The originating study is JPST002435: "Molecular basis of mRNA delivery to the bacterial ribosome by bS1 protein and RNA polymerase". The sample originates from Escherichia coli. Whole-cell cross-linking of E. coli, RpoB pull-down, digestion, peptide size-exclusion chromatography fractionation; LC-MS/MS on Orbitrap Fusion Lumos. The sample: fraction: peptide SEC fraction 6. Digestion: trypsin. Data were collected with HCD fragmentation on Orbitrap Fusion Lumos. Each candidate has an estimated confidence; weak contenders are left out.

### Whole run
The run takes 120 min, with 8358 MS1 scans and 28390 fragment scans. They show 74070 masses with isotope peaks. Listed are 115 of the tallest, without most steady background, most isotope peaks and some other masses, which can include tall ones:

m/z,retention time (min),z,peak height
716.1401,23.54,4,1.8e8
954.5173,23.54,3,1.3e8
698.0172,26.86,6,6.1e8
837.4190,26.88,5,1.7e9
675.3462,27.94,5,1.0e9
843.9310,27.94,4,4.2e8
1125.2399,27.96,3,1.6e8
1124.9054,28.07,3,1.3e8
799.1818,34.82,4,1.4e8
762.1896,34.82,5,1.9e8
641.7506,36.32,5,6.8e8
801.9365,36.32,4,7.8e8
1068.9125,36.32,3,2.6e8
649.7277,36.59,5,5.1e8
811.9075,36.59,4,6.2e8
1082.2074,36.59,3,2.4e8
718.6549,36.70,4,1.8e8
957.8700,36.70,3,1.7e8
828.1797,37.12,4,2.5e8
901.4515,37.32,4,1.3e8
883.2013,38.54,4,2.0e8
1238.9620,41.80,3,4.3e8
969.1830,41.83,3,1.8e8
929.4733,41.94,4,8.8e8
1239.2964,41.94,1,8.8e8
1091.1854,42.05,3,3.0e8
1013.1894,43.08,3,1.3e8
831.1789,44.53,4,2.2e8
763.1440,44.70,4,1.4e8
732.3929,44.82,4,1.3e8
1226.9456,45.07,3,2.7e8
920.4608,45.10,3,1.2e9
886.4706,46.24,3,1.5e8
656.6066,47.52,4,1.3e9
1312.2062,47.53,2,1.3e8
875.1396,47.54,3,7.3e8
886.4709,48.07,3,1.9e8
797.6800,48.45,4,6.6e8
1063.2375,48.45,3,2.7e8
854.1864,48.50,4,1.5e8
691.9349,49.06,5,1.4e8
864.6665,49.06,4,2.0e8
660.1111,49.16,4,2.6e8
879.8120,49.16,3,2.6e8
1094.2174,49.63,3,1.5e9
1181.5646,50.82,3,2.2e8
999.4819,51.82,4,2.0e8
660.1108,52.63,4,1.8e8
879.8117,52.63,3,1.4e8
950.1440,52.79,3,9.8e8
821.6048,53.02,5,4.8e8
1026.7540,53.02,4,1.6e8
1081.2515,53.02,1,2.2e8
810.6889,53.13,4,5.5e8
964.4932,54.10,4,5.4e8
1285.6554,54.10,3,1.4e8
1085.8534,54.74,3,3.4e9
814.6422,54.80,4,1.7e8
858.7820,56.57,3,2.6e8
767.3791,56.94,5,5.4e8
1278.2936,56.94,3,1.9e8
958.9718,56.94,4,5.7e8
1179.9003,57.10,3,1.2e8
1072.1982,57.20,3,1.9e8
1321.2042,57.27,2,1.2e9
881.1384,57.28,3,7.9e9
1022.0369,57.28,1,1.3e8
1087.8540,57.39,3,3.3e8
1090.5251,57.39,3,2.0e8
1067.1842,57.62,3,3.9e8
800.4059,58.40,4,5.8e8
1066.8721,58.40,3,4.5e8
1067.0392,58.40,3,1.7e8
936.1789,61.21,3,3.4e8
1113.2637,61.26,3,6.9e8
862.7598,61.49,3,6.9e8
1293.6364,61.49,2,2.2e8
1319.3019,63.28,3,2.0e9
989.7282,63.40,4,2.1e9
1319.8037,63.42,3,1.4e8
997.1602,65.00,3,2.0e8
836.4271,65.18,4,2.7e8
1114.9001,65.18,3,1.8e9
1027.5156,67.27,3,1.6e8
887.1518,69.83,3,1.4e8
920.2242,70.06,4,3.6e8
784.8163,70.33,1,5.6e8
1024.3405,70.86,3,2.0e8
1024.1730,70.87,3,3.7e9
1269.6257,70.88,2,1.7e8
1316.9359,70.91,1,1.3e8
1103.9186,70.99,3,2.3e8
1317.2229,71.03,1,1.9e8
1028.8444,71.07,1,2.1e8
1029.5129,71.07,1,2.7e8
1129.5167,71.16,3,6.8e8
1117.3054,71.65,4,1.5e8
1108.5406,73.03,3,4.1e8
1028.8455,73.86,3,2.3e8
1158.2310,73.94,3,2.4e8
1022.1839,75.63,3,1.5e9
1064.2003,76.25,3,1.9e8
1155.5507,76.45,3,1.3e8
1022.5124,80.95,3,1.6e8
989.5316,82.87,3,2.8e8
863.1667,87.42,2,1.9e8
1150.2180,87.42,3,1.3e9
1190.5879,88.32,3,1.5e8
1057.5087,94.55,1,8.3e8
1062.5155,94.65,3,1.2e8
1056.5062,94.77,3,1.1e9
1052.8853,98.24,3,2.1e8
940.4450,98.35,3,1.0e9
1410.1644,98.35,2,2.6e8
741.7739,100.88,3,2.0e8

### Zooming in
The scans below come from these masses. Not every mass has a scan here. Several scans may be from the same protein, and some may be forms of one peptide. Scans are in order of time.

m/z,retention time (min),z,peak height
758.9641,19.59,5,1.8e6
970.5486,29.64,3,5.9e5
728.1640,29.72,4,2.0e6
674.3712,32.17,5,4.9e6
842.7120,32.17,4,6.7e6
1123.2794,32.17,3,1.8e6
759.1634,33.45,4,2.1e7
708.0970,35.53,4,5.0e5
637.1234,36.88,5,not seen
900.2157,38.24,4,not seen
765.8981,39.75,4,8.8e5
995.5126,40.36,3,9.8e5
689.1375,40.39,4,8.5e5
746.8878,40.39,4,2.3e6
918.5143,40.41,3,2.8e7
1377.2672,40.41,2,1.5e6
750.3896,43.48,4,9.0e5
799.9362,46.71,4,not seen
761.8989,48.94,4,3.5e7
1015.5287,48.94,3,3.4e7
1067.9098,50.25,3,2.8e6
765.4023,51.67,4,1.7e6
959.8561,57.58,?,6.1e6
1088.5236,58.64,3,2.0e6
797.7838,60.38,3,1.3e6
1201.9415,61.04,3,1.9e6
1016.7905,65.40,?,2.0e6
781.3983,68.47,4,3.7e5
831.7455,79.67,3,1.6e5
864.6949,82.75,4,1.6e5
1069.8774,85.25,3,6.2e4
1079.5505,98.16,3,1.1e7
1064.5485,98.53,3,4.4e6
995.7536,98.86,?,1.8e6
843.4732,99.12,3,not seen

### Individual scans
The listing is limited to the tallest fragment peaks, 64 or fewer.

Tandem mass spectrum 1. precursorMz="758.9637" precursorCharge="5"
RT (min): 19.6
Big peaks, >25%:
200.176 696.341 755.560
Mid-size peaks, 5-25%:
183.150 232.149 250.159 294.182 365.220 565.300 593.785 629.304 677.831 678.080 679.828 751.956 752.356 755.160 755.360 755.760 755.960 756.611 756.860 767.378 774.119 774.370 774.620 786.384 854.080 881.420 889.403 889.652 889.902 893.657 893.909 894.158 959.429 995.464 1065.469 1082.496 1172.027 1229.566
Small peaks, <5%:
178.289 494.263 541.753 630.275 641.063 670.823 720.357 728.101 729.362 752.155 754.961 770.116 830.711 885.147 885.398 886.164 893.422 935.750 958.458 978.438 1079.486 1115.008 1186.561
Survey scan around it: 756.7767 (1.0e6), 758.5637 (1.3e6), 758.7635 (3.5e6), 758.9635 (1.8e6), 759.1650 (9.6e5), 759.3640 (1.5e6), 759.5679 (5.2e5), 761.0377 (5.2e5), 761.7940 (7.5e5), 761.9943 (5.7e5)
Peaks accounted for: no ion series assigned
Putative IDs: no confident match

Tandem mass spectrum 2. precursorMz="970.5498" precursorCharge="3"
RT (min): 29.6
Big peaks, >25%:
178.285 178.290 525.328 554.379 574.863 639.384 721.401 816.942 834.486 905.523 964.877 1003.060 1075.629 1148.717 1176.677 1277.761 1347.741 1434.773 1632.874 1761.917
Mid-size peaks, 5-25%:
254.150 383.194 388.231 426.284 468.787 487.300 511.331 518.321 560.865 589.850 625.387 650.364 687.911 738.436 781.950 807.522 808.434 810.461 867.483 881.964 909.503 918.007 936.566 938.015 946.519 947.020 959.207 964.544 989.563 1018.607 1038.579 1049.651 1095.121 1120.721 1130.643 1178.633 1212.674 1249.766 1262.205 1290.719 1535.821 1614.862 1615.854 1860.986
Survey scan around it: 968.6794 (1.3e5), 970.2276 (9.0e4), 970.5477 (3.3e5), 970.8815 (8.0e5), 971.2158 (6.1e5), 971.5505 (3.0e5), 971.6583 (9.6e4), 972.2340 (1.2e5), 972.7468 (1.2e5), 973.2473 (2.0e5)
Peaks accounted for: y4 388.231, y5 487.300, y6 650.364, y7 721.401, y8 834.486, y9 905.523, y10 1018.607, y11 1075.629, y12 1176.677, y13 1290.719, y14 1347.741, y15 1434.773, y16 1535.821, y17 1632.874, y17++ 816.942, y18 1761.917, y19 1860.986, y24++ 1178.633, b4 426.284, b5 554.379, b8 807.522, b9 936.566, b9++ 468.787, b10 1049.651, b10++ 525.328, b11 1148.717, b11++ 574.863, b12 1277.761, b12++ 639.384, b13++ 687.911, b14++ 738.436, b15++ 781.950, b16++ 810.461, b17++ 867.483, b18++ 918.007, b19++ 946.519, b20++ 1003.060, b21++ 1038.579, b22++ 1095.121, b23++ 1130.643, y17-H2O 1614.862, y17-NH3 1615.854, y17-NH3++ 808.434, a11 1120.721, a12 1249.766, parent-H2O+++ 964.544, parent-NH3+++ 964.877, internal PGV 254.150, internal PGVE 383.194, b19++ isotope 947.020
Putative IDs:
* RGVLKPGVELVEPTSGNTGIALAYVAAAR, probability 99%
Source protein: Cysteine synthase A (cysK, P0ABK6)

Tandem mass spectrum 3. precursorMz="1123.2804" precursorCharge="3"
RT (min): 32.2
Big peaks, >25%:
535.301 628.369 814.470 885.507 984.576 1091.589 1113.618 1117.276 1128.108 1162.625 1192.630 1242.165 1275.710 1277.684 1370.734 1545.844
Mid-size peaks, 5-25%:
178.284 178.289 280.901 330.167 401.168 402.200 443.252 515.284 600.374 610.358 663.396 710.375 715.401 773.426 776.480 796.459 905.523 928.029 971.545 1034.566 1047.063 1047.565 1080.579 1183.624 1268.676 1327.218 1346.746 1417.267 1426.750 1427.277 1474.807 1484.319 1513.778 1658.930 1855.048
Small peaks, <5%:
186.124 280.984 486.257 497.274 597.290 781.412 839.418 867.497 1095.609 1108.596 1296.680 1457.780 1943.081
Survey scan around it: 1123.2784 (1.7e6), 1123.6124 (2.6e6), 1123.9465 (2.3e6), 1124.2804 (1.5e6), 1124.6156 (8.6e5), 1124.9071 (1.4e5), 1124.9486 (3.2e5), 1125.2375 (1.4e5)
Peaks accounted for: y5 535.301, y6 663.396, y7 776.480, y8 905.523, y9 1034.566, y10 1091.589, y11 1162.625, y12 1275.710, y13 1346.746, y14 1474.807, y15 1545.844, y15++ 773.426, y16 1658.930, y18 1855.048, y18++ 928.029, y19++ 971.545, y22++ 1128.108, y23++ 1192.630, y24++ 1242.165, y25++ 1277.684, y26++ 1327.218, y27++ 1370.734, y28++ 1427.277, b2 186.124, b4 402.200, b5 515.284, b6 628.369, b7 715.401, b8 814.470, b9 885.507, b10 984.576, b11 1113.618, b14 1426.750, b15 1513.778, b21++ 1047.063, b26++ 1296.680, b28++ 1417.267, y14-NH3 1457.780, y23-H2O++ 1183.624, y25-H2O++ 1268.676, b5-H2O 497.274, b6-H2O 610.358, b8-H2O 796.459, b9-H2O 867.497, b11-H2O 1095.609, a6 600.374, parent-H2O+++ 1117.276, internal TDL 330.167, internal PTDS 401.168, internal TDLI 443.252, internal PTDSPV 597.290, b21++ isotope 1047.565
Putative IDs:
* GKTDLISVAVEPTDSPVIAQALAGEEIKPGPHK, probability 99%
Source protein: Cysteine synthase A (cysK, P0ABK6)

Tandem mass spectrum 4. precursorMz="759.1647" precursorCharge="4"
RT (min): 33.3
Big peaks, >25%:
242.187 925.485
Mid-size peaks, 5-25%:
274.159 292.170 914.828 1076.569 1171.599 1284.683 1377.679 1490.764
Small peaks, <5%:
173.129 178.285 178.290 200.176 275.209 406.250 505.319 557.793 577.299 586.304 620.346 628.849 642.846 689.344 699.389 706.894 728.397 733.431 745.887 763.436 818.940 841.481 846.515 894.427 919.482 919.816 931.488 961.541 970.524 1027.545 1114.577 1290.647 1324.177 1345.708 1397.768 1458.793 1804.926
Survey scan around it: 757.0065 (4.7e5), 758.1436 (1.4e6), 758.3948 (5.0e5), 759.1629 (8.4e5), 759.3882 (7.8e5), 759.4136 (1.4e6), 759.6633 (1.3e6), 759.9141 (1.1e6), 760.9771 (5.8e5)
Peaks accounted for: no ion series assigned
Putative IDs: no peptide assigned

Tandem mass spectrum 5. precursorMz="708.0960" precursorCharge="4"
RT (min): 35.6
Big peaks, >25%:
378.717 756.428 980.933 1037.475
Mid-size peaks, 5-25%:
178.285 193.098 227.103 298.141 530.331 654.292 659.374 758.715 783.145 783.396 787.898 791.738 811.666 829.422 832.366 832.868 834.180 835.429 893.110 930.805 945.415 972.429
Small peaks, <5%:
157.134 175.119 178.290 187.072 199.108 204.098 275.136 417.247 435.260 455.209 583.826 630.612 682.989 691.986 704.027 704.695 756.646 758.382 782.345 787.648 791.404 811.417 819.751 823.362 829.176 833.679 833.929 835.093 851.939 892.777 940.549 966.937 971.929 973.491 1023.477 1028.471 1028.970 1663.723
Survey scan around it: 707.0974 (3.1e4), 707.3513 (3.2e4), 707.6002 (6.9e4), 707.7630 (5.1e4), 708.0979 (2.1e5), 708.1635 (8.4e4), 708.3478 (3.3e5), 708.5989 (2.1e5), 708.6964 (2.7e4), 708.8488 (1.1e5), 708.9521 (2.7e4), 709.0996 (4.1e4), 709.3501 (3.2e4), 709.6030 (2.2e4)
Peaks accounted for: y1 175.119, y3 417.247, y4 530.331, y5 659.374, y6 756.428, y6++ 378.717, y7++ 435.260, y8 940.549, y10++ 583.826, b15 1663.723, b15++ 832.366, b17++ 945.415, b17+++ 630.612, b18++ 980.933, b18+++ 654.292, b19++ 1037.475, b19+++ 691.986, b15-H2O++ 823.362, b18-H2O++ 971.929, b18-NH3++ 972.429, b19-H2O++ 1028.471, b19-NH3++ 1028.970, internal TP 199.108, internal PE 227.103, internal PEA 298.141, b15++ isotope 832.868
Putative IDs:
* GPNMMIDEDTHAHLTPEAIPELLER, probability 90%
Source protein: NADH-quinone oxidoreductase subunit E (nuoE, P0AFD1)

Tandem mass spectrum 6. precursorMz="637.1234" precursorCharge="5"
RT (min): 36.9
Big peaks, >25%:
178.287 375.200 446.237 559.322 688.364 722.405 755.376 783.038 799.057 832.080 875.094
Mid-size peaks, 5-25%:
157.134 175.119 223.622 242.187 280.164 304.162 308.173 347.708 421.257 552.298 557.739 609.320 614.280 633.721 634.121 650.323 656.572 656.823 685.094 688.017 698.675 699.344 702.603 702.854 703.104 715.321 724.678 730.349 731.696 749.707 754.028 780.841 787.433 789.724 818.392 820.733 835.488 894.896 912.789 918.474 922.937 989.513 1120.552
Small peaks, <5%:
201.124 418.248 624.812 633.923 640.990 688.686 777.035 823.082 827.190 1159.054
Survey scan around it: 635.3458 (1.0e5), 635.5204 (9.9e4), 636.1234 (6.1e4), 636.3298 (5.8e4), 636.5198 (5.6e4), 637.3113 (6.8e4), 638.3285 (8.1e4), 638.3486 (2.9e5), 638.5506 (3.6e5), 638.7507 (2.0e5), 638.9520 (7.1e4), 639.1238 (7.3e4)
Peaks accounted for: y1 175.119, y2 304.162, y3 375.200, y4 446.237, y4++ 223.622, y5 559.322, y5++ 280.164, y6 688.364, y7 787.433, y8 918.474, y9 989.513, y10 1120.552, y20+++ 730.349, y21+++ 754.028, y22+++ 783.038, y23+++ 820.733, b3 308.173, b4 421.257, b5 552.298, b6 609.320, b7 722.405, b8 835.488, b8++ 418.248, b19+++ 650.323, b20+++ 688.017, b21+++ 731.696, b22+++ 755.376, b23+++ 799.057, b24+++ 832.080, b25+++ 875.094, b26+++ 912.789, parent-NH3^5 633.721, internal LS 201.124, parent-NH3^5 isotope 633.923, parent-NH3^5 2nd isotope 634.121
Putative IDs:
* AVHIMGLLSAGGVHSHEDHIMAMVELAAER, probability 99%
Source protein: 2,3-bisphosphoglycerate-independent phosphoglycerate mutase (gpmI, Q8XDE9)

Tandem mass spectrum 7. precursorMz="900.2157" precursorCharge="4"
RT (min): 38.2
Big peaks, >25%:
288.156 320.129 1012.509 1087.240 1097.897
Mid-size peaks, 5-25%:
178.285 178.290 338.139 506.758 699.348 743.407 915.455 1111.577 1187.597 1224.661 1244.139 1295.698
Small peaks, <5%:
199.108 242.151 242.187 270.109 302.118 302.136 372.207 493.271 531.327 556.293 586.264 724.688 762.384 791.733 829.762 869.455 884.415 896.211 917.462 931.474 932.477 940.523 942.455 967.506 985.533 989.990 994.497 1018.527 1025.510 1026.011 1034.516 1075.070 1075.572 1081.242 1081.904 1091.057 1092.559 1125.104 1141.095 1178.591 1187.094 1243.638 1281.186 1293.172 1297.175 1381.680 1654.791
Peaks accounted for: no ion series assigned
Putative IDs: no confident match

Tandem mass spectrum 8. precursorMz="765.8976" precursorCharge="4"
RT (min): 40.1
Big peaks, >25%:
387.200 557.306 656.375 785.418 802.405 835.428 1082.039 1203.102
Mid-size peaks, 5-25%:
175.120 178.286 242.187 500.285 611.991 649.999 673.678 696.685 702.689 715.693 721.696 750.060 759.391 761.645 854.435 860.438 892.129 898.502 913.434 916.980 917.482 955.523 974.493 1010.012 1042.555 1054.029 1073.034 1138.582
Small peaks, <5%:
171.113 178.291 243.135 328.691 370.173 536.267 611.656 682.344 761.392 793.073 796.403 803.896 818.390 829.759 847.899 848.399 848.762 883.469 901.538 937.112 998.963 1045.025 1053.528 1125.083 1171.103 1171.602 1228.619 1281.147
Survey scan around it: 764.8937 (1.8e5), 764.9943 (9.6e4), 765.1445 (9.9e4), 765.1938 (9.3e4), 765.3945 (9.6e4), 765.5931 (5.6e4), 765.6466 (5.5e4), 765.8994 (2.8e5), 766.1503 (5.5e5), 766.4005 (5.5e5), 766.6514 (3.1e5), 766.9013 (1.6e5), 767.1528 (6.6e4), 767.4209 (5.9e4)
Peaks accounted for: y1 175.120, y3 387.200, y4 500.285, y5 557.306, y6 656.375, y6++ 328.691, y7 785.418, y8 898.502, y9 955.523, y10 1042.555, y12 1228.619, b14++ 803.896, b14+++ 536.267, b15++ 860.438, b16++ 916.980, b16+++ 611.656, b17++ 974.493, b17+++ 649.999, b18++ 1010.012, b18+++ 673.678, b19++ 1053.528, b19+++ 702.689, b20++ 1082.039, b20+++ 721.696, b21++ 1138.582, b21+++ 759.391, b22++ 1203.102, b22+++ 802.405, b23+++ 835.428, b24++ 1281.147, b24+++ 854.435, b25+++ 892.129, y3-NH3 370.173, b19-NH3++ 1045.025, b20-H2O++ 1073.034, a2 171.113, parent-H2O++++ 761.392, parent-NH3++++ 761.645, internal LE 243.135, b16+++ isotope 611.991, b16++ isotope 917.482, b19++ isotope 1054.029
Putative IDs:
* TPVM(ox)DALWANRPHTLIDASGLEVGLPDR, probability 90%
Source protein: 2,3-bisphosphoglycerate-independent phosphoglycerate mutase (gpmI, Q8XDE9)

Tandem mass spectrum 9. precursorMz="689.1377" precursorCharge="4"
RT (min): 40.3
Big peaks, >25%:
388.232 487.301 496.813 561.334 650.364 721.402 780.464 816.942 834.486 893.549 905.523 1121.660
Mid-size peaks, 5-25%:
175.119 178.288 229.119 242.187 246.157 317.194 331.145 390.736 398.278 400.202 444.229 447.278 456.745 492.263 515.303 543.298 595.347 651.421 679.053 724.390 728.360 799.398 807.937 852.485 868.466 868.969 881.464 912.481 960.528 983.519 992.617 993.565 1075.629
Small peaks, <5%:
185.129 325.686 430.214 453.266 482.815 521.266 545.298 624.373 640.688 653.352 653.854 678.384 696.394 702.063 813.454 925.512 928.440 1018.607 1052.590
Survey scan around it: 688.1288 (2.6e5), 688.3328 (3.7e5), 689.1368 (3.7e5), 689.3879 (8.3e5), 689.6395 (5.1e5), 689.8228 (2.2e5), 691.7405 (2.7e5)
Compared with scan 2, the neutral mass is about 156.11 Da lighter. Shared peaks include that scan's y5, y6, y7, y8, y9, y10, y11 and y17++. Moved by the same mass, divided by the ion's charge: scan 2's b5 to 398.278 (b4 here), b8 to 651.421 (b7 here), b9 to 780.464 (b8 here), b9++ to 390.736 (b8++ here), b10 to 893.549 (b9 here).
Peaks accounted for: y1 175.119, y2 246.157, y3 317.194, y4 388.232, y5 487.301, y6 650.364, y6++ 325.686, y7 721.402, y8 834.486, y9 905.523, y9++ 453.266, y10 1018.607, y11 1075.629, y17++ 816.942, y18++ 881.464, b4 398.278, b7 651.421, b8 780.464, b8++ 390.736, b9 893.549, b9++ 447.278, b10 992.617, b10++ 496.813, b11 1121.660, b11++ 561.334, b18++ 868.466, b20++ 960.528, b22++ 1052.590, y17-H2O++ 807.937, a3 242.187, internal IA 185.129, internal VE 229.119, internal PGVELV 595.347, b18++ isotope 868.969
Putative IDs:
* GVLKPGVELVEPTSGNTGIALAYVAAAR, probability 99%
Source protein: Cysteine synthase A (cysK, P0ABK6)

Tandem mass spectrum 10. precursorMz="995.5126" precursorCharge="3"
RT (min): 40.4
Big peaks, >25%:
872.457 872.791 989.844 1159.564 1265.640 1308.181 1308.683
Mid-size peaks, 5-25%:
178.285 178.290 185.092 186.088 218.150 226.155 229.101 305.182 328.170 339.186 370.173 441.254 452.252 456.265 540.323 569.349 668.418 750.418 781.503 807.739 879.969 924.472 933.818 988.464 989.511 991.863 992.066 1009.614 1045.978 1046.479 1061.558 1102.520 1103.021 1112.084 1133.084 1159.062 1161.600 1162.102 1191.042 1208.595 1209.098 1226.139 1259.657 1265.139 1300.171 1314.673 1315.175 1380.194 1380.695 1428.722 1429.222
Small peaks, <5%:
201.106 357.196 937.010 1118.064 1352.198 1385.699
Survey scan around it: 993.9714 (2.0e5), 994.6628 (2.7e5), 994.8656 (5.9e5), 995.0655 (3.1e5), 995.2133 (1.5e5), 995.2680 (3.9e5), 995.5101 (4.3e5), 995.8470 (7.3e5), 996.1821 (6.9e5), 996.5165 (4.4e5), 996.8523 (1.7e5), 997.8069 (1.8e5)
Peaks accounted for: y2 218.150, y3 305.182, y4 452.252, y7 750.418, y17++ 988.464, y18++ 1045.978, y19++ 1102.520, y20++ 1159.062, y21++ 1208.595, y22++ 1265.139, y23++ 1314.673, y24++ 1380.194, y25++ 1428.722, b2 226.155, b3 357.196, b4 456.265, b5 569.349, b6 668.418, b7 781.503, b9 1009.614, b19++ 1118.064, b3-H2O 339.186, parent-H2O+++ 989.511, parent-NH3+++ 989.844, internal PMV 328.170, internal PMVL 441.254, internal PMVLV 540.323, y18++ isotope 1046.479, y19++ isotope 1103.021, y20++ isotope 1159.564, y21++ isotope 1209.098, y22++ isotope 1265.640, y23++ isotope 1315.175, y24++ isotope 1380.695, y25++ isotope 1429.222
Putative IDs:
* KPMVLVILDGYGYREEQQDNAIFSAK, probability 99%
Source protein: 2,3-bisphosphoglycerate-independent phosphoglycerate mutase (gpmI, Q8XDE9)

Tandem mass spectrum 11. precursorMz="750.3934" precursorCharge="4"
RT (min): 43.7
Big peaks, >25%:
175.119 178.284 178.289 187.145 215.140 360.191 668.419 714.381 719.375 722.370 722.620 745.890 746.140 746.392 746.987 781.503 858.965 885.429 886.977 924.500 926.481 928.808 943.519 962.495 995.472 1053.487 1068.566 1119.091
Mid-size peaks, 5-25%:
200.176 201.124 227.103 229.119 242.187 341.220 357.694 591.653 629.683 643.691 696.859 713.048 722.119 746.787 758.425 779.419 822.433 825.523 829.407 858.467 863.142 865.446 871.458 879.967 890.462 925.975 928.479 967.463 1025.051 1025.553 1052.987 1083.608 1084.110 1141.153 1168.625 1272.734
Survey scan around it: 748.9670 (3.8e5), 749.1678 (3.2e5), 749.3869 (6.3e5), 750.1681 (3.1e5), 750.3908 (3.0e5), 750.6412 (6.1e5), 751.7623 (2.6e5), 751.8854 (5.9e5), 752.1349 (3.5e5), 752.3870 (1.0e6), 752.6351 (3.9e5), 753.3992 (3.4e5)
Peaks accounted for: y8 865.446, y15++ 885.429, y17++ 995.472, y18++ 1052.987, b6 668.419, b7 781.503, y2-NH3 201.124, parent-H2O++++ 745.890, parent-NH3++++ 746.140, parent-NH3++++ isotope 746.392, y18++ isotope 1053.487
Putative IDs:
* KPMVLVILDGYGYRE(me)EQQDNAIFSAK, probability 15%
* KPMVLVILDGYGYREE(me)QQDNAIFSAK, probability 15%
* KPMVLVILDGYGYR(me)EEQQDNAIFSAK, probability 5%
The doubt is over which residue is modified.
Source protein: 2,3-bisphosphoglycerate-independent phosphoglycerate mutase (gpmI, Q8XDE9), if the peptide is right

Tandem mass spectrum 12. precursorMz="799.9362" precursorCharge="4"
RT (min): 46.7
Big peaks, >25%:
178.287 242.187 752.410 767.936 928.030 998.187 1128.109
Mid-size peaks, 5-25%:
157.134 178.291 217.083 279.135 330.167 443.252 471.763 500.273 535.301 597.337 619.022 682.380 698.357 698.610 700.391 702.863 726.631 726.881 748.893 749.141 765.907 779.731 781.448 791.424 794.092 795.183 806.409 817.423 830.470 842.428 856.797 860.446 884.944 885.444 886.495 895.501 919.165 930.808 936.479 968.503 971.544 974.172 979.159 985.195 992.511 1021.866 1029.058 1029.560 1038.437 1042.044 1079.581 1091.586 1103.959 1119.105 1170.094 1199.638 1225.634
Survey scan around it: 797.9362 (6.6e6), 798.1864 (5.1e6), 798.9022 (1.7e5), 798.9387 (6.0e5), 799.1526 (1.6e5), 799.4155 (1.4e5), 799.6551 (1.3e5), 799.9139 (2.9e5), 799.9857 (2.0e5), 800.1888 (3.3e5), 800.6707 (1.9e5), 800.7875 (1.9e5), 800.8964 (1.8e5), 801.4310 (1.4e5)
Peaks accounted for: y5 535.301, y10 1091.586, y18++ 928.030, y18+++ 619.022, y19++ 971.544, y20++ 1029.058, y21++ 1079.581, y22++ 1128.109, y22+++ 752.410, y23++ 1199.638, y25+++ 856.797, b2 217.083, b3 330.167, b4 443.252, b7 700.391, y22-H2O++ 1119.105, b7-H2O 682.380, b8-H2O 781.448, internal EEIK 500.273, y20++ isotope 1029.560
Putative IDs:
* TDLISVAVE(me)PTDSPVIAQALAGEEIKPGPHK, probability 40%
Source protein: Cysteine synthase A (cysK, P0ABK6), if the peptide is right

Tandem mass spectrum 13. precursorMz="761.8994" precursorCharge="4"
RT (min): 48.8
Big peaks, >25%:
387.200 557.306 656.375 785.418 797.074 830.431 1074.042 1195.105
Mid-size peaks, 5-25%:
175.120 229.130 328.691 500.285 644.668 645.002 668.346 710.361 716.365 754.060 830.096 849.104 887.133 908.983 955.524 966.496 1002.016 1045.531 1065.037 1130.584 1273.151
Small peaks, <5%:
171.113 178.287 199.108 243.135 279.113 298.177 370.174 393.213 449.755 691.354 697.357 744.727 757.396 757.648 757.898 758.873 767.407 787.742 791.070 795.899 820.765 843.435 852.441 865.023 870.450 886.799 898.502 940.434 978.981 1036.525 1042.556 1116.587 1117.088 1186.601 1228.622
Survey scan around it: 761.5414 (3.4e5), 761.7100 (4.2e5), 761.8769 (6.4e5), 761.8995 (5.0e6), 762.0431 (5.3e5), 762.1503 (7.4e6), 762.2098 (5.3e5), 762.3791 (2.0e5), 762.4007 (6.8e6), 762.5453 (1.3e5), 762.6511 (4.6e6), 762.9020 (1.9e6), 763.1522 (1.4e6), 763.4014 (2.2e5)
Relative to scan 8, the neutral mass is about 15.99 Da lighter. The peaks in common include scan 8's y5, y6, y6++, y7, y8, y9, y10 and y12. Moved by the same mass, divided by the ion's charge: that scan's b14++ to 795.899, b15++ to 852.441, b16++ to 908.983, b17++ to 966.496, b17+++ to 644.668.
Peaks accounted for: y1 175.120, y3 387.200, y4 500.285, y5 557.306, y6 656.375, y6++ 328.691, y7 785.418, y7++ 393.213, y8 898.502, y8++ 449.755, y9 955.524, y10 1042.556, y12 1228.622, b2 199.108, b3 298.177, b14++ 795.899, b15++ 852.441, b16++ 908.983, b17++ 966.496, b17+++ 644.668, b18++ 1002.016, b18+++ 668.346, b19++ 1045.531, b19+++ 697.357, b20++ 1074.042, b20+++ 716.365, b21++ 1130.584, b21+++ 754.060, b22++ 1195.105, b22+++ 797.074, b23+++ 830.096, b24++ 1273.151, b24+++ 849.104, b25+++ 886.799, y3-NH3 370.174, y7-H2O 767.407, b7-H2O 710.361, b15-H2O++ 843.435, b19-H2O++ 1036.525, b20-H2O++ 1065.037, b22-NH3++ 1186.601, a2 171.113, parent-H2O++++ 757.396, parent-NH3++++ 757.648, internal LE 243.135, b17+++ isotope 645.002, parent-NH3++++ isotope 757.898, b23+++ isotope 830.431, b25+++ isotope 887.133
Putative IDs:
* TPVMDALWANRPHTLIDASGLEVGLPDR, probability 99%
Source protein: 2,3-bisphosphoglycerate-independent phosphoglycerate mutase (gpmI, Q8XDE9)

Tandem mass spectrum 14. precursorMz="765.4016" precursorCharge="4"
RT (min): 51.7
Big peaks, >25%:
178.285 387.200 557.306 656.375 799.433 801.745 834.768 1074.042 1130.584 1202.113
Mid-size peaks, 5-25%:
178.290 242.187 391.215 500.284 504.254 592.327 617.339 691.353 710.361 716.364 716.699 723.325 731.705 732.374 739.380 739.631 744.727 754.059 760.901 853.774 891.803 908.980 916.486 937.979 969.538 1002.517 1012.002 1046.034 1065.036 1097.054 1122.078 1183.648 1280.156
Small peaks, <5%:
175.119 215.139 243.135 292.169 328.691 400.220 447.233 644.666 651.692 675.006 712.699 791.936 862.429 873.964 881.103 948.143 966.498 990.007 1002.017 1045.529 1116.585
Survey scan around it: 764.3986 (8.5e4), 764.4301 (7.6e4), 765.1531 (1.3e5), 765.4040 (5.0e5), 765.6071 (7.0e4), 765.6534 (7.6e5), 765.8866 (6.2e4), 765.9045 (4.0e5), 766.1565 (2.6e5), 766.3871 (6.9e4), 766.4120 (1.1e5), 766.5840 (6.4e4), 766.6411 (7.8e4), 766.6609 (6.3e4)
Peaks accounted for: y1 175.119, y3 387.200, y4 500.284, y5 557.306, y6 656.375, y6++ 328.691, y7 799.433, y7++ 400.220, y9 969.538, b16++ 908.980, b17++ 966.498, b17+++ 644.666, b18++ 1002.017, b19++ 1045.529, b20++ 1074.042, b20+++ 716.364, b21++ 1130.584, b21+++ 754.059, b22++ 1202.113, b22+++ 801.745, b23+++ 834.768, b24++ 1280.156, b24+++ 853.774, y7-H2O++ 391.215, b7-H2O 710.361, b20-H2O++ 1065.036, b21-NH3++ 1122.078, parent-H2O++++ 760.901, internal TL 215.139, internal E(me)V 243.135, b20+++ isotope 716.699, b18++ isotope 1002.517, b19++ isotope 1046.034
Putative IDs:
* TPVMDALWANRPHTLIDASGLE(me)VGLPDR, probability 40%
Source protein: 2,3-bisphosphoglycerate-independent phosphoglycerate mutase (gpmI, Q8XDE9), if the peptide is right

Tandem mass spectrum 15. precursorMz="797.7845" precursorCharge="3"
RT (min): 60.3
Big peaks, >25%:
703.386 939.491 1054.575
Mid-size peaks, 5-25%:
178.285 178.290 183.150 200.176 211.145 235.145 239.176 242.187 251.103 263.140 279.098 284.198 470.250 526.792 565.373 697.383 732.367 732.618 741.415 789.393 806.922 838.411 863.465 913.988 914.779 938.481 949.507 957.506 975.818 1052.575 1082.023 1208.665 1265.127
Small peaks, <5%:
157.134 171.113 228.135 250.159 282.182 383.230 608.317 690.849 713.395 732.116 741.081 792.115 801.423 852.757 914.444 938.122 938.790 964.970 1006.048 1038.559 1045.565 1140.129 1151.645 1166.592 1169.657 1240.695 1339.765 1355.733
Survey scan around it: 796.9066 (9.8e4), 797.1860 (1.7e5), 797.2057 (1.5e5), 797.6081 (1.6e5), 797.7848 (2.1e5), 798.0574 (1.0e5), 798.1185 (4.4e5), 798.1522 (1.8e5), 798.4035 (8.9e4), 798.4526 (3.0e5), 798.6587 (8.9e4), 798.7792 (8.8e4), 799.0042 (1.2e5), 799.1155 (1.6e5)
Peaks accounted for: y7 713.395, y9 939.491, y9++ 470.250, y10 1052.575, y10++ 526.792, y11 1151.645, y12 1208.665, y13 1355.733, y16++ 806.922, y17++ 863.465, y18++ 913.988, y19++ 949.507, y20++ 1006.048, y21++ 1054.575, y21+++ 703.386, y22+++ 741.081, b2 171.113, b3 284.198, b6 565.373, b13 1240.695, b14 1339.765, y21-H2O++ 1045.565, parent-NH3+++ 792.115, internal IP-CO 183.150, internal IP 211.145, internal PLA 282.182, internal PLAT 383.230, y22+++ isotope 741.415
Putative IDs:
* IGIPLATIGEAFGVLPEGHTLSAK, probability 99%
Source protein: Redox-sensitive transcriptional activator SoxR (soxR, P0ACS3)

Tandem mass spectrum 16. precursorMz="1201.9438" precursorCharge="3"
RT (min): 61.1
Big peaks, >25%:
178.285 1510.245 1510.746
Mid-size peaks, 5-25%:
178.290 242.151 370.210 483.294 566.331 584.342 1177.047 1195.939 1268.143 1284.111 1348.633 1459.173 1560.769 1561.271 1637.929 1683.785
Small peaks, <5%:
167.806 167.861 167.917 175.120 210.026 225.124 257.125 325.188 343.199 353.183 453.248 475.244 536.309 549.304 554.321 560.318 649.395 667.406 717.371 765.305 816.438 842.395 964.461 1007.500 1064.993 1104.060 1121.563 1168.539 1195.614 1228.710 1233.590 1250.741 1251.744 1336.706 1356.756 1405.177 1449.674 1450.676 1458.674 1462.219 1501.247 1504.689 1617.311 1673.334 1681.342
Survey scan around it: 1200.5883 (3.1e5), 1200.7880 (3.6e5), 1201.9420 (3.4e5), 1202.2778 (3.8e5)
Peaks accounted for: y1 175.120, y3 475.244, y5 717.371, y6 816.438, y17++ 1064.993, y24++ 1462.219, y25++ 1510.746, y26++ 1561.271, y28+++ 1121.563, b2 242.151, b3 370.210, b4 483.294, b5 584.342, b11 1250.741, y19-H2O++ 1168.539, y28-NH3++ 1673.334, b2-NH3 225.124, b3-NH3 353.183, b5-H2O 566.331, parent-H2O+++ 1195.939, internal QQ 257.125, internal QLT-H2O 325.188, internal QLT 343.199, internal PILET 554.321, internal PILETL 667.406, b11 isotope 1251.744
Putative IDs:
* IQQLTPILETLPQSDELPH(ox)C(cam)EETVVLENWR, probability 10%
* IQQLTPILETLPQSDELP(ox)HC(cam)EETVVLENWR, probability 10%
The doubt is over which residue is modified.
Source protein: Nuclease SbcCD subunit C (sbcC, P13458), if the peptide is right

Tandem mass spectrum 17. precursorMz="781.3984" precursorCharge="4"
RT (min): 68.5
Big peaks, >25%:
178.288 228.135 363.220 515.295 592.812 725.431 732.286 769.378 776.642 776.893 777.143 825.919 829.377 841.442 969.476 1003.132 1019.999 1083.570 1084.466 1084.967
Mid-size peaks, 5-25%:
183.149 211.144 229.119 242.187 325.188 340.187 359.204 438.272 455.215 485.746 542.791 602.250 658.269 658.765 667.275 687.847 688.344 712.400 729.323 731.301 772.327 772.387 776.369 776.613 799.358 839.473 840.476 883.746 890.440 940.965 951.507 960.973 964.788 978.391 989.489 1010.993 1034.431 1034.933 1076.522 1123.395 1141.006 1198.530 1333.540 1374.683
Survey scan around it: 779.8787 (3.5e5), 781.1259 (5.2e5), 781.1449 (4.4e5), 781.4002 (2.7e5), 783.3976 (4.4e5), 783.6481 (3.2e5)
Peaks accounted for: y5 688.344, y8 989.489, y9 1076.522, y12 1374.683, y12++ 687.847, y13++ 769.378, y14++ 825.919, y15++ 890.440, y16++ 940.965, y17++ 969.476, y18++ 1019.999, b6 712.400, b7 841.442, b8++ 485.746, b9 1083.570, b10++ 592.812, y18-H2O++ 1010.993, parent-H2O++++ 776.642, parent-NH3++++ 776.893, parent-NH3++++ isotope 777.143
Putative IDs:
* ERAELLEELTGTEIYGQISAMVFEQHK isolated at M+1, probability 99%
Source protein: Nuclease SbcCD subunit C (sbcC, P13458)

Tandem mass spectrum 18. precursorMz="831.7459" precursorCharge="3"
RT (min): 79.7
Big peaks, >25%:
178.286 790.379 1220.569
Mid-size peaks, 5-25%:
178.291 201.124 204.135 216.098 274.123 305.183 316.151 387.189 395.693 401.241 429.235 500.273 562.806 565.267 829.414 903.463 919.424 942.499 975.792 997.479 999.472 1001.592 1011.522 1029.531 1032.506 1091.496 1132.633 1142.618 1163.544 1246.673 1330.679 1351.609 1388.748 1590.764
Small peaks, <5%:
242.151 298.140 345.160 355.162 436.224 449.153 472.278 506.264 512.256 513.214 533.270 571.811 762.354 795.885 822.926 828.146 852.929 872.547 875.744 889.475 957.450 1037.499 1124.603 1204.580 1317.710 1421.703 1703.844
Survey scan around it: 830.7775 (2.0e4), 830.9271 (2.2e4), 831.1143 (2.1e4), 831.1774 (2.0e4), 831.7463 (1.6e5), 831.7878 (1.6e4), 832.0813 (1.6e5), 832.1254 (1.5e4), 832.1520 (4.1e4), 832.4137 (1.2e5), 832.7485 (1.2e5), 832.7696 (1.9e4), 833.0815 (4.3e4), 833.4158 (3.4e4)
Peaks accounted for: y2 204.135, y3 305.183, y4 436.224, y5 565.267, y7 790.379, y7++ 395.693, y8 903.463, y9 1032.506, y10 1163.544, y11 1220.569, y12 1351.609, y18++ 997.479, b2 201.124, b3 316.151, b4 429.235, b5 500.273, b8 829.414, b9 942.499, b10 1029.531, b11 1142.618, b13 1330.679, b15 1590.764, b16 1703.844, b3-H2O 298.140, b10-H2O 1011.522, b11-H2O 1124.603, a4 401.241, a5 472.278, internal PQE 355.162, internal SDIA 387.189, internal MGME 449.153
Putative IDs:
* LSDIAPTMLSLMGMEIPQEMTGK, probability 99%
Source protein: 2,3-bisphosphoglycerate-independent phosphoglycerate mutase (gpmI, Q8XDE9)

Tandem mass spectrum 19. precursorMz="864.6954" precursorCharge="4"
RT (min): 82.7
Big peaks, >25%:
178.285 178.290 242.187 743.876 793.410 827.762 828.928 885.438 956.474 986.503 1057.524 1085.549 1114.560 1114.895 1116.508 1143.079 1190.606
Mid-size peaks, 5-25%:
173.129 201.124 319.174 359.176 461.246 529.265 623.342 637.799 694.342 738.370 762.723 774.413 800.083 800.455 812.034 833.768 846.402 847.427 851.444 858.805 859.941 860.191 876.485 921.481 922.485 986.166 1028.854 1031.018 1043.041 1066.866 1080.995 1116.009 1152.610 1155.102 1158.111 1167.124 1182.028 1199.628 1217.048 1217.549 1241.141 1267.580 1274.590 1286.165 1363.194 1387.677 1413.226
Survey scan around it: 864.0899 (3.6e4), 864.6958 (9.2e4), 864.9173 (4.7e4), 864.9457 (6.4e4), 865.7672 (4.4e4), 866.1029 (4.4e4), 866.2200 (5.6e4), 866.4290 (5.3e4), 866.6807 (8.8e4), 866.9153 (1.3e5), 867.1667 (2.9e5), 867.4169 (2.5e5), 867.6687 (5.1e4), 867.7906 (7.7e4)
Peaks accounted for: y5 623.342, y6 738.370, y7 885.438, y8 956.474, y9 1057.524, y9++ 529.265, y19++ 1155.102, y23++ 1363.194, y26+++ 1028.854, y28+++ 1085.549, y29+++ 1114.560, b2 201.124, b20++ 1143.079, b21++ 1199.628, b21+++ 800.083, b22+++ 833.768, y2-H2O 242.187, b21-H2O++ 1190.606, b22-H2O++ 1241.141, a2 173.129, parent-H2O++++ 859.941, parent-NH3++++ 860.191, y29+++ isotope 1114.895
Putative IDs:
* ISGLEMVGMLDPEHRPYIVFLTAFDEYAIK isolated at M+1, probability 90%
Source protein: Transcriptional regulatory protein BtsR (btsR, P0DUE6)

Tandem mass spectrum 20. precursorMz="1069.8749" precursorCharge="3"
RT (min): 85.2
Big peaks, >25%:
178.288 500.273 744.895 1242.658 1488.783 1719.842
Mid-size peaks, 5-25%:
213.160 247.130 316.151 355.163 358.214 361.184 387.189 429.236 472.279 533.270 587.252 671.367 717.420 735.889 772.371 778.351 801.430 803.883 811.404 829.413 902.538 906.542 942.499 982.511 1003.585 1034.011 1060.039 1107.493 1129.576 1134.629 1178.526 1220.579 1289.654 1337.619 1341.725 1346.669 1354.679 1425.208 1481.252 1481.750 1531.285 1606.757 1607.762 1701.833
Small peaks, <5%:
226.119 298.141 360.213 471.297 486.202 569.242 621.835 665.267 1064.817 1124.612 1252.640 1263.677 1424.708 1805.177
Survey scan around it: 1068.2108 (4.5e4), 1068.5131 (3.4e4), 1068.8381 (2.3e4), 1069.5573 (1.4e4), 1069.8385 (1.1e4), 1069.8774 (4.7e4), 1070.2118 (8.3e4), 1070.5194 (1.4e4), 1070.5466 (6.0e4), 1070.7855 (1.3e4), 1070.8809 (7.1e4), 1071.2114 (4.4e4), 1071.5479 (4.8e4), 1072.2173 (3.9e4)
Relative to scan 18, the neutral mass is about 714.39 Da heavier. Recurring here: that scan's b3, b4, b5, b8 and b9. Moved by the same mass, divided by the ion's charge: that scan's y18++ to 1354.679 (y24++ here).
Peaks accounted for: y2 247.130, y3 360.213, y6 717.420, y8 902.538, y9 1003.585, y10 1134.629, y11 1263.677, y13 1488.783, y13++ 744.895, y14++ 801.430, y24++ 1354.679, b3 316.151, b4 429.236, b5 500.273, b8 829.413, b9 942.499, b12 1289.654, b13 1346.669, b15 1606.757, b16 1719.842, b26++ 1424.708, b27++ 1481.252, y13-H2O++ 735.889, b3-H2O 298.141, b8-H2O 811.404, b11-H2O 1124.612, b16-H2O 1701.833, a5 472.279, internal IV 213.160, internal PQ 226.119, internal PQE 355.163, internal PLF 358.214, internal SDIA 387.189, internal PLFI 471.297, internal PQEM 486.202, internal PQEMT 587.252, b26++ isotope 1425.208, b27++ isotope 1481.750, b15 isotope 1607.762
Putative IDs:
* LSDIAPTMLSLM(ox)GMEIPQEMTGKPLFIVE, probability 95%
Source protein: 2,3-bisphosphoglycerate-independent phosphoglycerate mutase (gpmI, Q8XDE9)

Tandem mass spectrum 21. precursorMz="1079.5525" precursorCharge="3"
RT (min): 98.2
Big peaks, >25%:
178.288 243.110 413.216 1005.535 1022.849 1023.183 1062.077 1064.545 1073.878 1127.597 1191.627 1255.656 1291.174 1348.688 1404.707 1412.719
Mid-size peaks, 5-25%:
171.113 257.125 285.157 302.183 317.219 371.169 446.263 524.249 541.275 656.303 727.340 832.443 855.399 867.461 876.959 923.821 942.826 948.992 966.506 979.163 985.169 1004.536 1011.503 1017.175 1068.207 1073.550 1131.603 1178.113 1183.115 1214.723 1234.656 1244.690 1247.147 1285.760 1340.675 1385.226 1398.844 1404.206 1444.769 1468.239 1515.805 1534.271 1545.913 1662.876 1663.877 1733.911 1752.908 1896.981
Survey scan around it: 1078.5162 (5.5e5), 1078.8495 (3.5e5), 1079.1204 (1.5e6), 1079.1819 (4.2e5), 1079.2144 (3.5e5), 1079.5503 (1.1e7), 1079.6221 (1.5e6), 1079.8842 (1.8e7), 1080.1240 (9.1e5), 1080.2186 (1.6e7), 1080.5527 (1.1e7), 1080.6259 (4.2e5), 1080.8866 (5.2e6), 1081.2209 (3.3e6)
Peaks accounted for: y3 317.219, y4 446.263, y10 1131.603, y11 1244.690, y13 1444.769, y14 1515.805, y15 1662.876, y16 1733.911, y16++ 867.461, y17 1896.981, y17++ 948.992, y18++ 1005.535, y19++ 1062.077, y20++ 1127.597, y21++ 1191.627, y22++ 1255.656, y23++ 1291.174, y24++ 1348.688, y25++ 1412.719, y27+++ 1022.849, b2 171.113, b3 285.157, b4 413.216, b5 541.275, b6 656.303, b7 727.340, b8 855.399, b12 1340.675, y21-NH3++ 1183.115, y22-NH3++ 1247.147, y25-NH3++ 1404.206, y26-NH3++ 1468.239, b5-NH3 524.249, parent-H2O+++ 1073.550, parent-NH3+++ 1073.878, internal NQ 243.110, internal QQ 257.125, internal NQQ 371.169, y27+++ isotope 1023.183, y25-NH3++ isotope 1404.707, y15 isotope 1663.877
Putative IDs:
* GINQQDAQQMIIYAFAAELTEALRDEGLK, probability 99%
Source protein: Iron-sulfur cluster assembly protein SufD (sufD, P77689)

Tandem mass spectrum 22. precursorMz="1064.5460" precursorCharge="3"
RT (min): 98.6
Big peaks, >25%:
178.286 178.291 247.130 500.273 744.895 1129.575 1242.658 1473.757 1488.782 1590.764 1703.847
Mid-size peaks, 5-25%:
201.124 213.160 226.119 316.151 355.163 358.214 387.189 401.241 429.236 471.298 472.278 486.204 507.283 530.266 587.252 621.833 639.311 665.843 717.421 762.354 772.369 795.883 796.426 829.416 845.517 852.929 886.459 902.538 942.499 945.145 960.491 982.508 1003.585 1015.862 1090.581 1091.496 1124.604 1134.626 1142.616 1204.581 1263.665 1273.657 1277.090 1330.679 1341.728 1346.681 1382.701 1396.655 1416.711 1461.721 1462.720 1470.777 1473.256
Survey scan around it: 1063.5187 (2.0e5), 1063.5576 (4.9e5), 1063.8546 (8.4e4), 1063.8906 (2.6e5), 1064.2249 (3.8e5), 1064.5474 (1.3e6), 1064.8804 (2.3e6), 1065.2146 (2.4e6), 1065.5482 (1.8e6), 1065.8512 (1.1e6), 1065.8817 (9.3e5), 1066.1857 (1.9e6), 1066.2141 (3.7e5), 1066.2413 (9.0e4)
Compared with scan 20, this peptide measures about 15.99 Da lighter. Recurring here: that scan's y2, y6, y8, y9, y10, y11, y13 and y13++. Moved by the same mass, divided by the ion's charge: scan 20's b12 to 1273.657, b13 to 1330.679, b15 to 1590.764, b16 to 1703.847, b26++ to 1416.711.
Peaks accounted for: y2 247.130, y4 507.283, y6 717.421, y7 845.517, y8 902.538, y9 1003.585, y10 1134.626, y11 1263.665, y13 1488.782, y13++ 744.895, y24++ 1346.681, b2 201.124, b3 316.151, b4 429.236, b5 500.273, b8 829.416, b9 942.499, b11 1142.616, b12 1273.657, b13 1330.679, b14 1461.721, b15 1590.764, b16 1703.847, b26++ 1416.711, b27++ 1473.256, y13-H2O 1470.777, b11-H2O 1124.604, a4 401.241, a5 472.278, internal IV 213.160, internal PQ 226.119, internal PQE 355.163, internal PLF 358.214, internal SDIA 387.189, internal PLFI 471.298, internal PQEM 486.204, internal PTMLS 530.266, internal PQEMT 587.252, b14 isotope 1462.720, b27++ isotope 1473.757
Putative IDs:
* LSDIAPTMLSLMGMEIPQEMTGKPLFIVE, probability 99%
Source protein: 2,3-bisphosphoglycerate-independent phosphoglycerate mutase (gpmI, Q8XDE9)

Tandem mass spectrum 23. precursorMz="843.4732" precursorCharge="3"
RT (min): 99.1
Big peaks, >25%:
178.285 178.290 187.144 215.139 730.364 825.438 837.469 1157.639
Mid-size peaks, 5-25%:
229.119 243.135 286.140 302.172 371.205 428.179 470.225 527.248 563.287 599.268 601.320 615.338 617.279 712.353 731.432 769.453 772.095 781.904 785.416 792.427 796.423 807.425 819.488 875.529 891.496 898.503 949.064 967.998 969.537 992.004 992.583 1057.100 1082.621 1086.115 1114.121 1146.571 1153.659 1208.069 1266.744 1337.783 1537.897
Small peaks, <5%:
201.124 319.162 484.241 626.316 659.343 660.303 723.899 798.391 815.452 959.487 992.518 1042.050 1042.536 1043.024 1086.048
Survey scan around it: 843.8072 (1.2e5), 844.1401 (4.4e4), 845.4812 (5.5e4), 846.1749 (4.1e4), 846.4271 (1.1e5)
Peaks accounted for: y3 371.205, y7 785.416, y8 898.503, y9 969.537, y10 1082.621, y11 1153.659, y12 1266.744, y13 1337.783, y15 1537.897, y15++ 769.453, y17++ 875.529, y18++ 949.064, y19++ 992.583, y20++ 1057.100, y22++ 1114.121, y23++ 1157.639, y23+++ 772.095, b2 215.139, b3 302.172, b6-H2O 527.248, a2 187.144, parent-H2O+++ 837.469, internal LS 201.124, internal DL 229.119
Putative IDs:
* TLSGGESFLVSLALALALSDLVSHK, probability 99%
Source protein: Nuclease SbcCD subunit C (sbcC, P13458)

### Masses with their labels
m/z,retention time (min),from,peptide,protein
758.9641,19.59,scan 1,unknown,-
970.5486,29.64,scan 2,RGVLKPGVELVEPTSGNTGIALAYVAAAR,cysK
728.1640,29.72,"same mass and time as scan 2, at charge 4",RGVLKPGVELVEPTSGNTGIALAYVAAAR,cysK
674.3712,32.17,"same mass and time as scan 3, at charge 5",GKTDLISVAVEPTDSPVIAQALAGEEIKPGPHK,cysK
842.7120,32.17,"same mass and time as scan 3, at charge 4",GKTDLISVAVEPTDSPVIAQALAGEEIKPGPHK,cysK
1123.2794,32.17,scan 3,GKTDLISVAVEPTDSPVIAQALAGEEIKPGPHK,cysK
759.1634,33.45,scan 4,unknown,-
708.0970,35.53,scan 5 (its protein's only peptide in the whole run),GPNMMIDEDTHAHLTPEAIPELLER,nuoE (rests on one peptide)
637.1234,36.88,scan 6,AVHIMGLLSAGGVHSHEDHIMAMVELAAER,gpmI
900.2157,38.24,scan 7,unknown,-
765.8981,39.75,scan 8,TPVM(ox)DALWANRPHTLIDASGLEVGLPDR,gpmI
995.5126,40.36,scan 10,KPMVLVILDGYGYREEQQDNAIFSAK,gpmI
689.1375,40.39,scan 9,GVLKPGVELVEPTSGNTGIALAYVAAAR,cysK
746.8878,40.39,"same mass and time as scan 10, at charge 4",KPMVLVILDGYGYREEQQDNAIFSAK,gpmI
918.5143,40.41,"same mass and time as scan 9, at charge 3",GVLKPGVELVEPTSGNTGIALAYVAAAR,cysK
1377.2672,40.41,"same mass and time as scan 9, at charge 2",GVLKPGVELVEPTSGNTGIALAYVAAAR,cysK
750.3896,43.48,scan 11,KPMVLVILDGYGYRE(me)EQQDNAIFSAK (only a guess),"gpmI, if the peptide is right"
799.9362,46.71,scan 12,TDLISVAVE(me)PTDSPVIAQALAGEEIKPGPHK (only a guess),"cysK, if the peptide is right"
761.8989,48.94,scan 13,TPVMDALWANRPHTLIDASGLEVGLPDR,gpmI
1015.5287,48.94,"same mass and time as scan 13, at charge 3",TPVMDALWANRPHTLIDASGLEVGLPDR,gpmI
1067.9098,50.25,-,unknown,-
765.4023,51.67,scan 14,TPVMDALWANRPHTLIDASGLE(me)VGLPDR (only a guess),"gpmI, if the peptide is right"
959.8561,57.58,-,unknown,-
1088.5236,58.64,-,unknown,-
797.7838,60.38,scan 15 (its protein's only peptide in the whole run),IGIPLATIGEAFGVLPEGHTLSAK,soxR (rests on one peptide)
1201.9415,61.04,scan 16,IQQLTPILETLPQSDELPH(ox)C(cam)EETVVLENWR (only a guess),"sbcC, if the peptide is right"
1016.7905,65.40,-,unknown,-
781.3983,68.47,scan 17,ERAELLEELTGTEIYGQISAMVFEQHK isolated at M+1,sbcC
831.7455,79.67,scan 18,LSDIAPTMLSLMGMEIPQEMTGK,gpmI
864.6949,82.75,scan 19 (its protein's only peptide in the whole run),ISGLEMVGMLDPEHRPYIVFLTAFDEYAIK isolated at M+1,btsR (rests on one peptide)
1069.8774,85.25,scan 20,LSDIAPTMLSLM(ox)GMEIPQEMTGKPLFIVE,gpmI
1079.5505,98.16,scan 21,GINQQDAQQMIIYAFAAELTEALRDEGLK,sufD
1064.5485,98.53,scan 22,LSDIAPTMLSLMGMEIPQEMTGKPLFIVE,gpmI
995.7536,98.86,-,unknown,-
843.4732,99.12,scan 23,TLSGGESFLVSLALALALSDLVSHK,sbcC

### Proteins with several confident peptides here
- Scans 2, 3 and 9: 3 peptides of Cysteine synthase A (cysK, P0ABK6). These scans cover residues 56-84 and 194-226 of its 323 residues. Scan 12 may belong here too.
- Scans 6, 8, 10, 13, 18, 20 and 22: 5 peptides of 2,3-bisphosphoglycerate-independent phosphoglycerate mutase (gpmI, Q8XDE9). These scans cover residues 6-59, 112-141 and 486-514 of its 514 residues. Scans 11 and 14 may belong here too.
- Scans 17 and 23: 2 peptides of Nuclease SbcCD subunit C (sbcC, P13458). These scans cover residues 168-194 and 950-974 of its 1048 residues. Scan 16 may belong here too.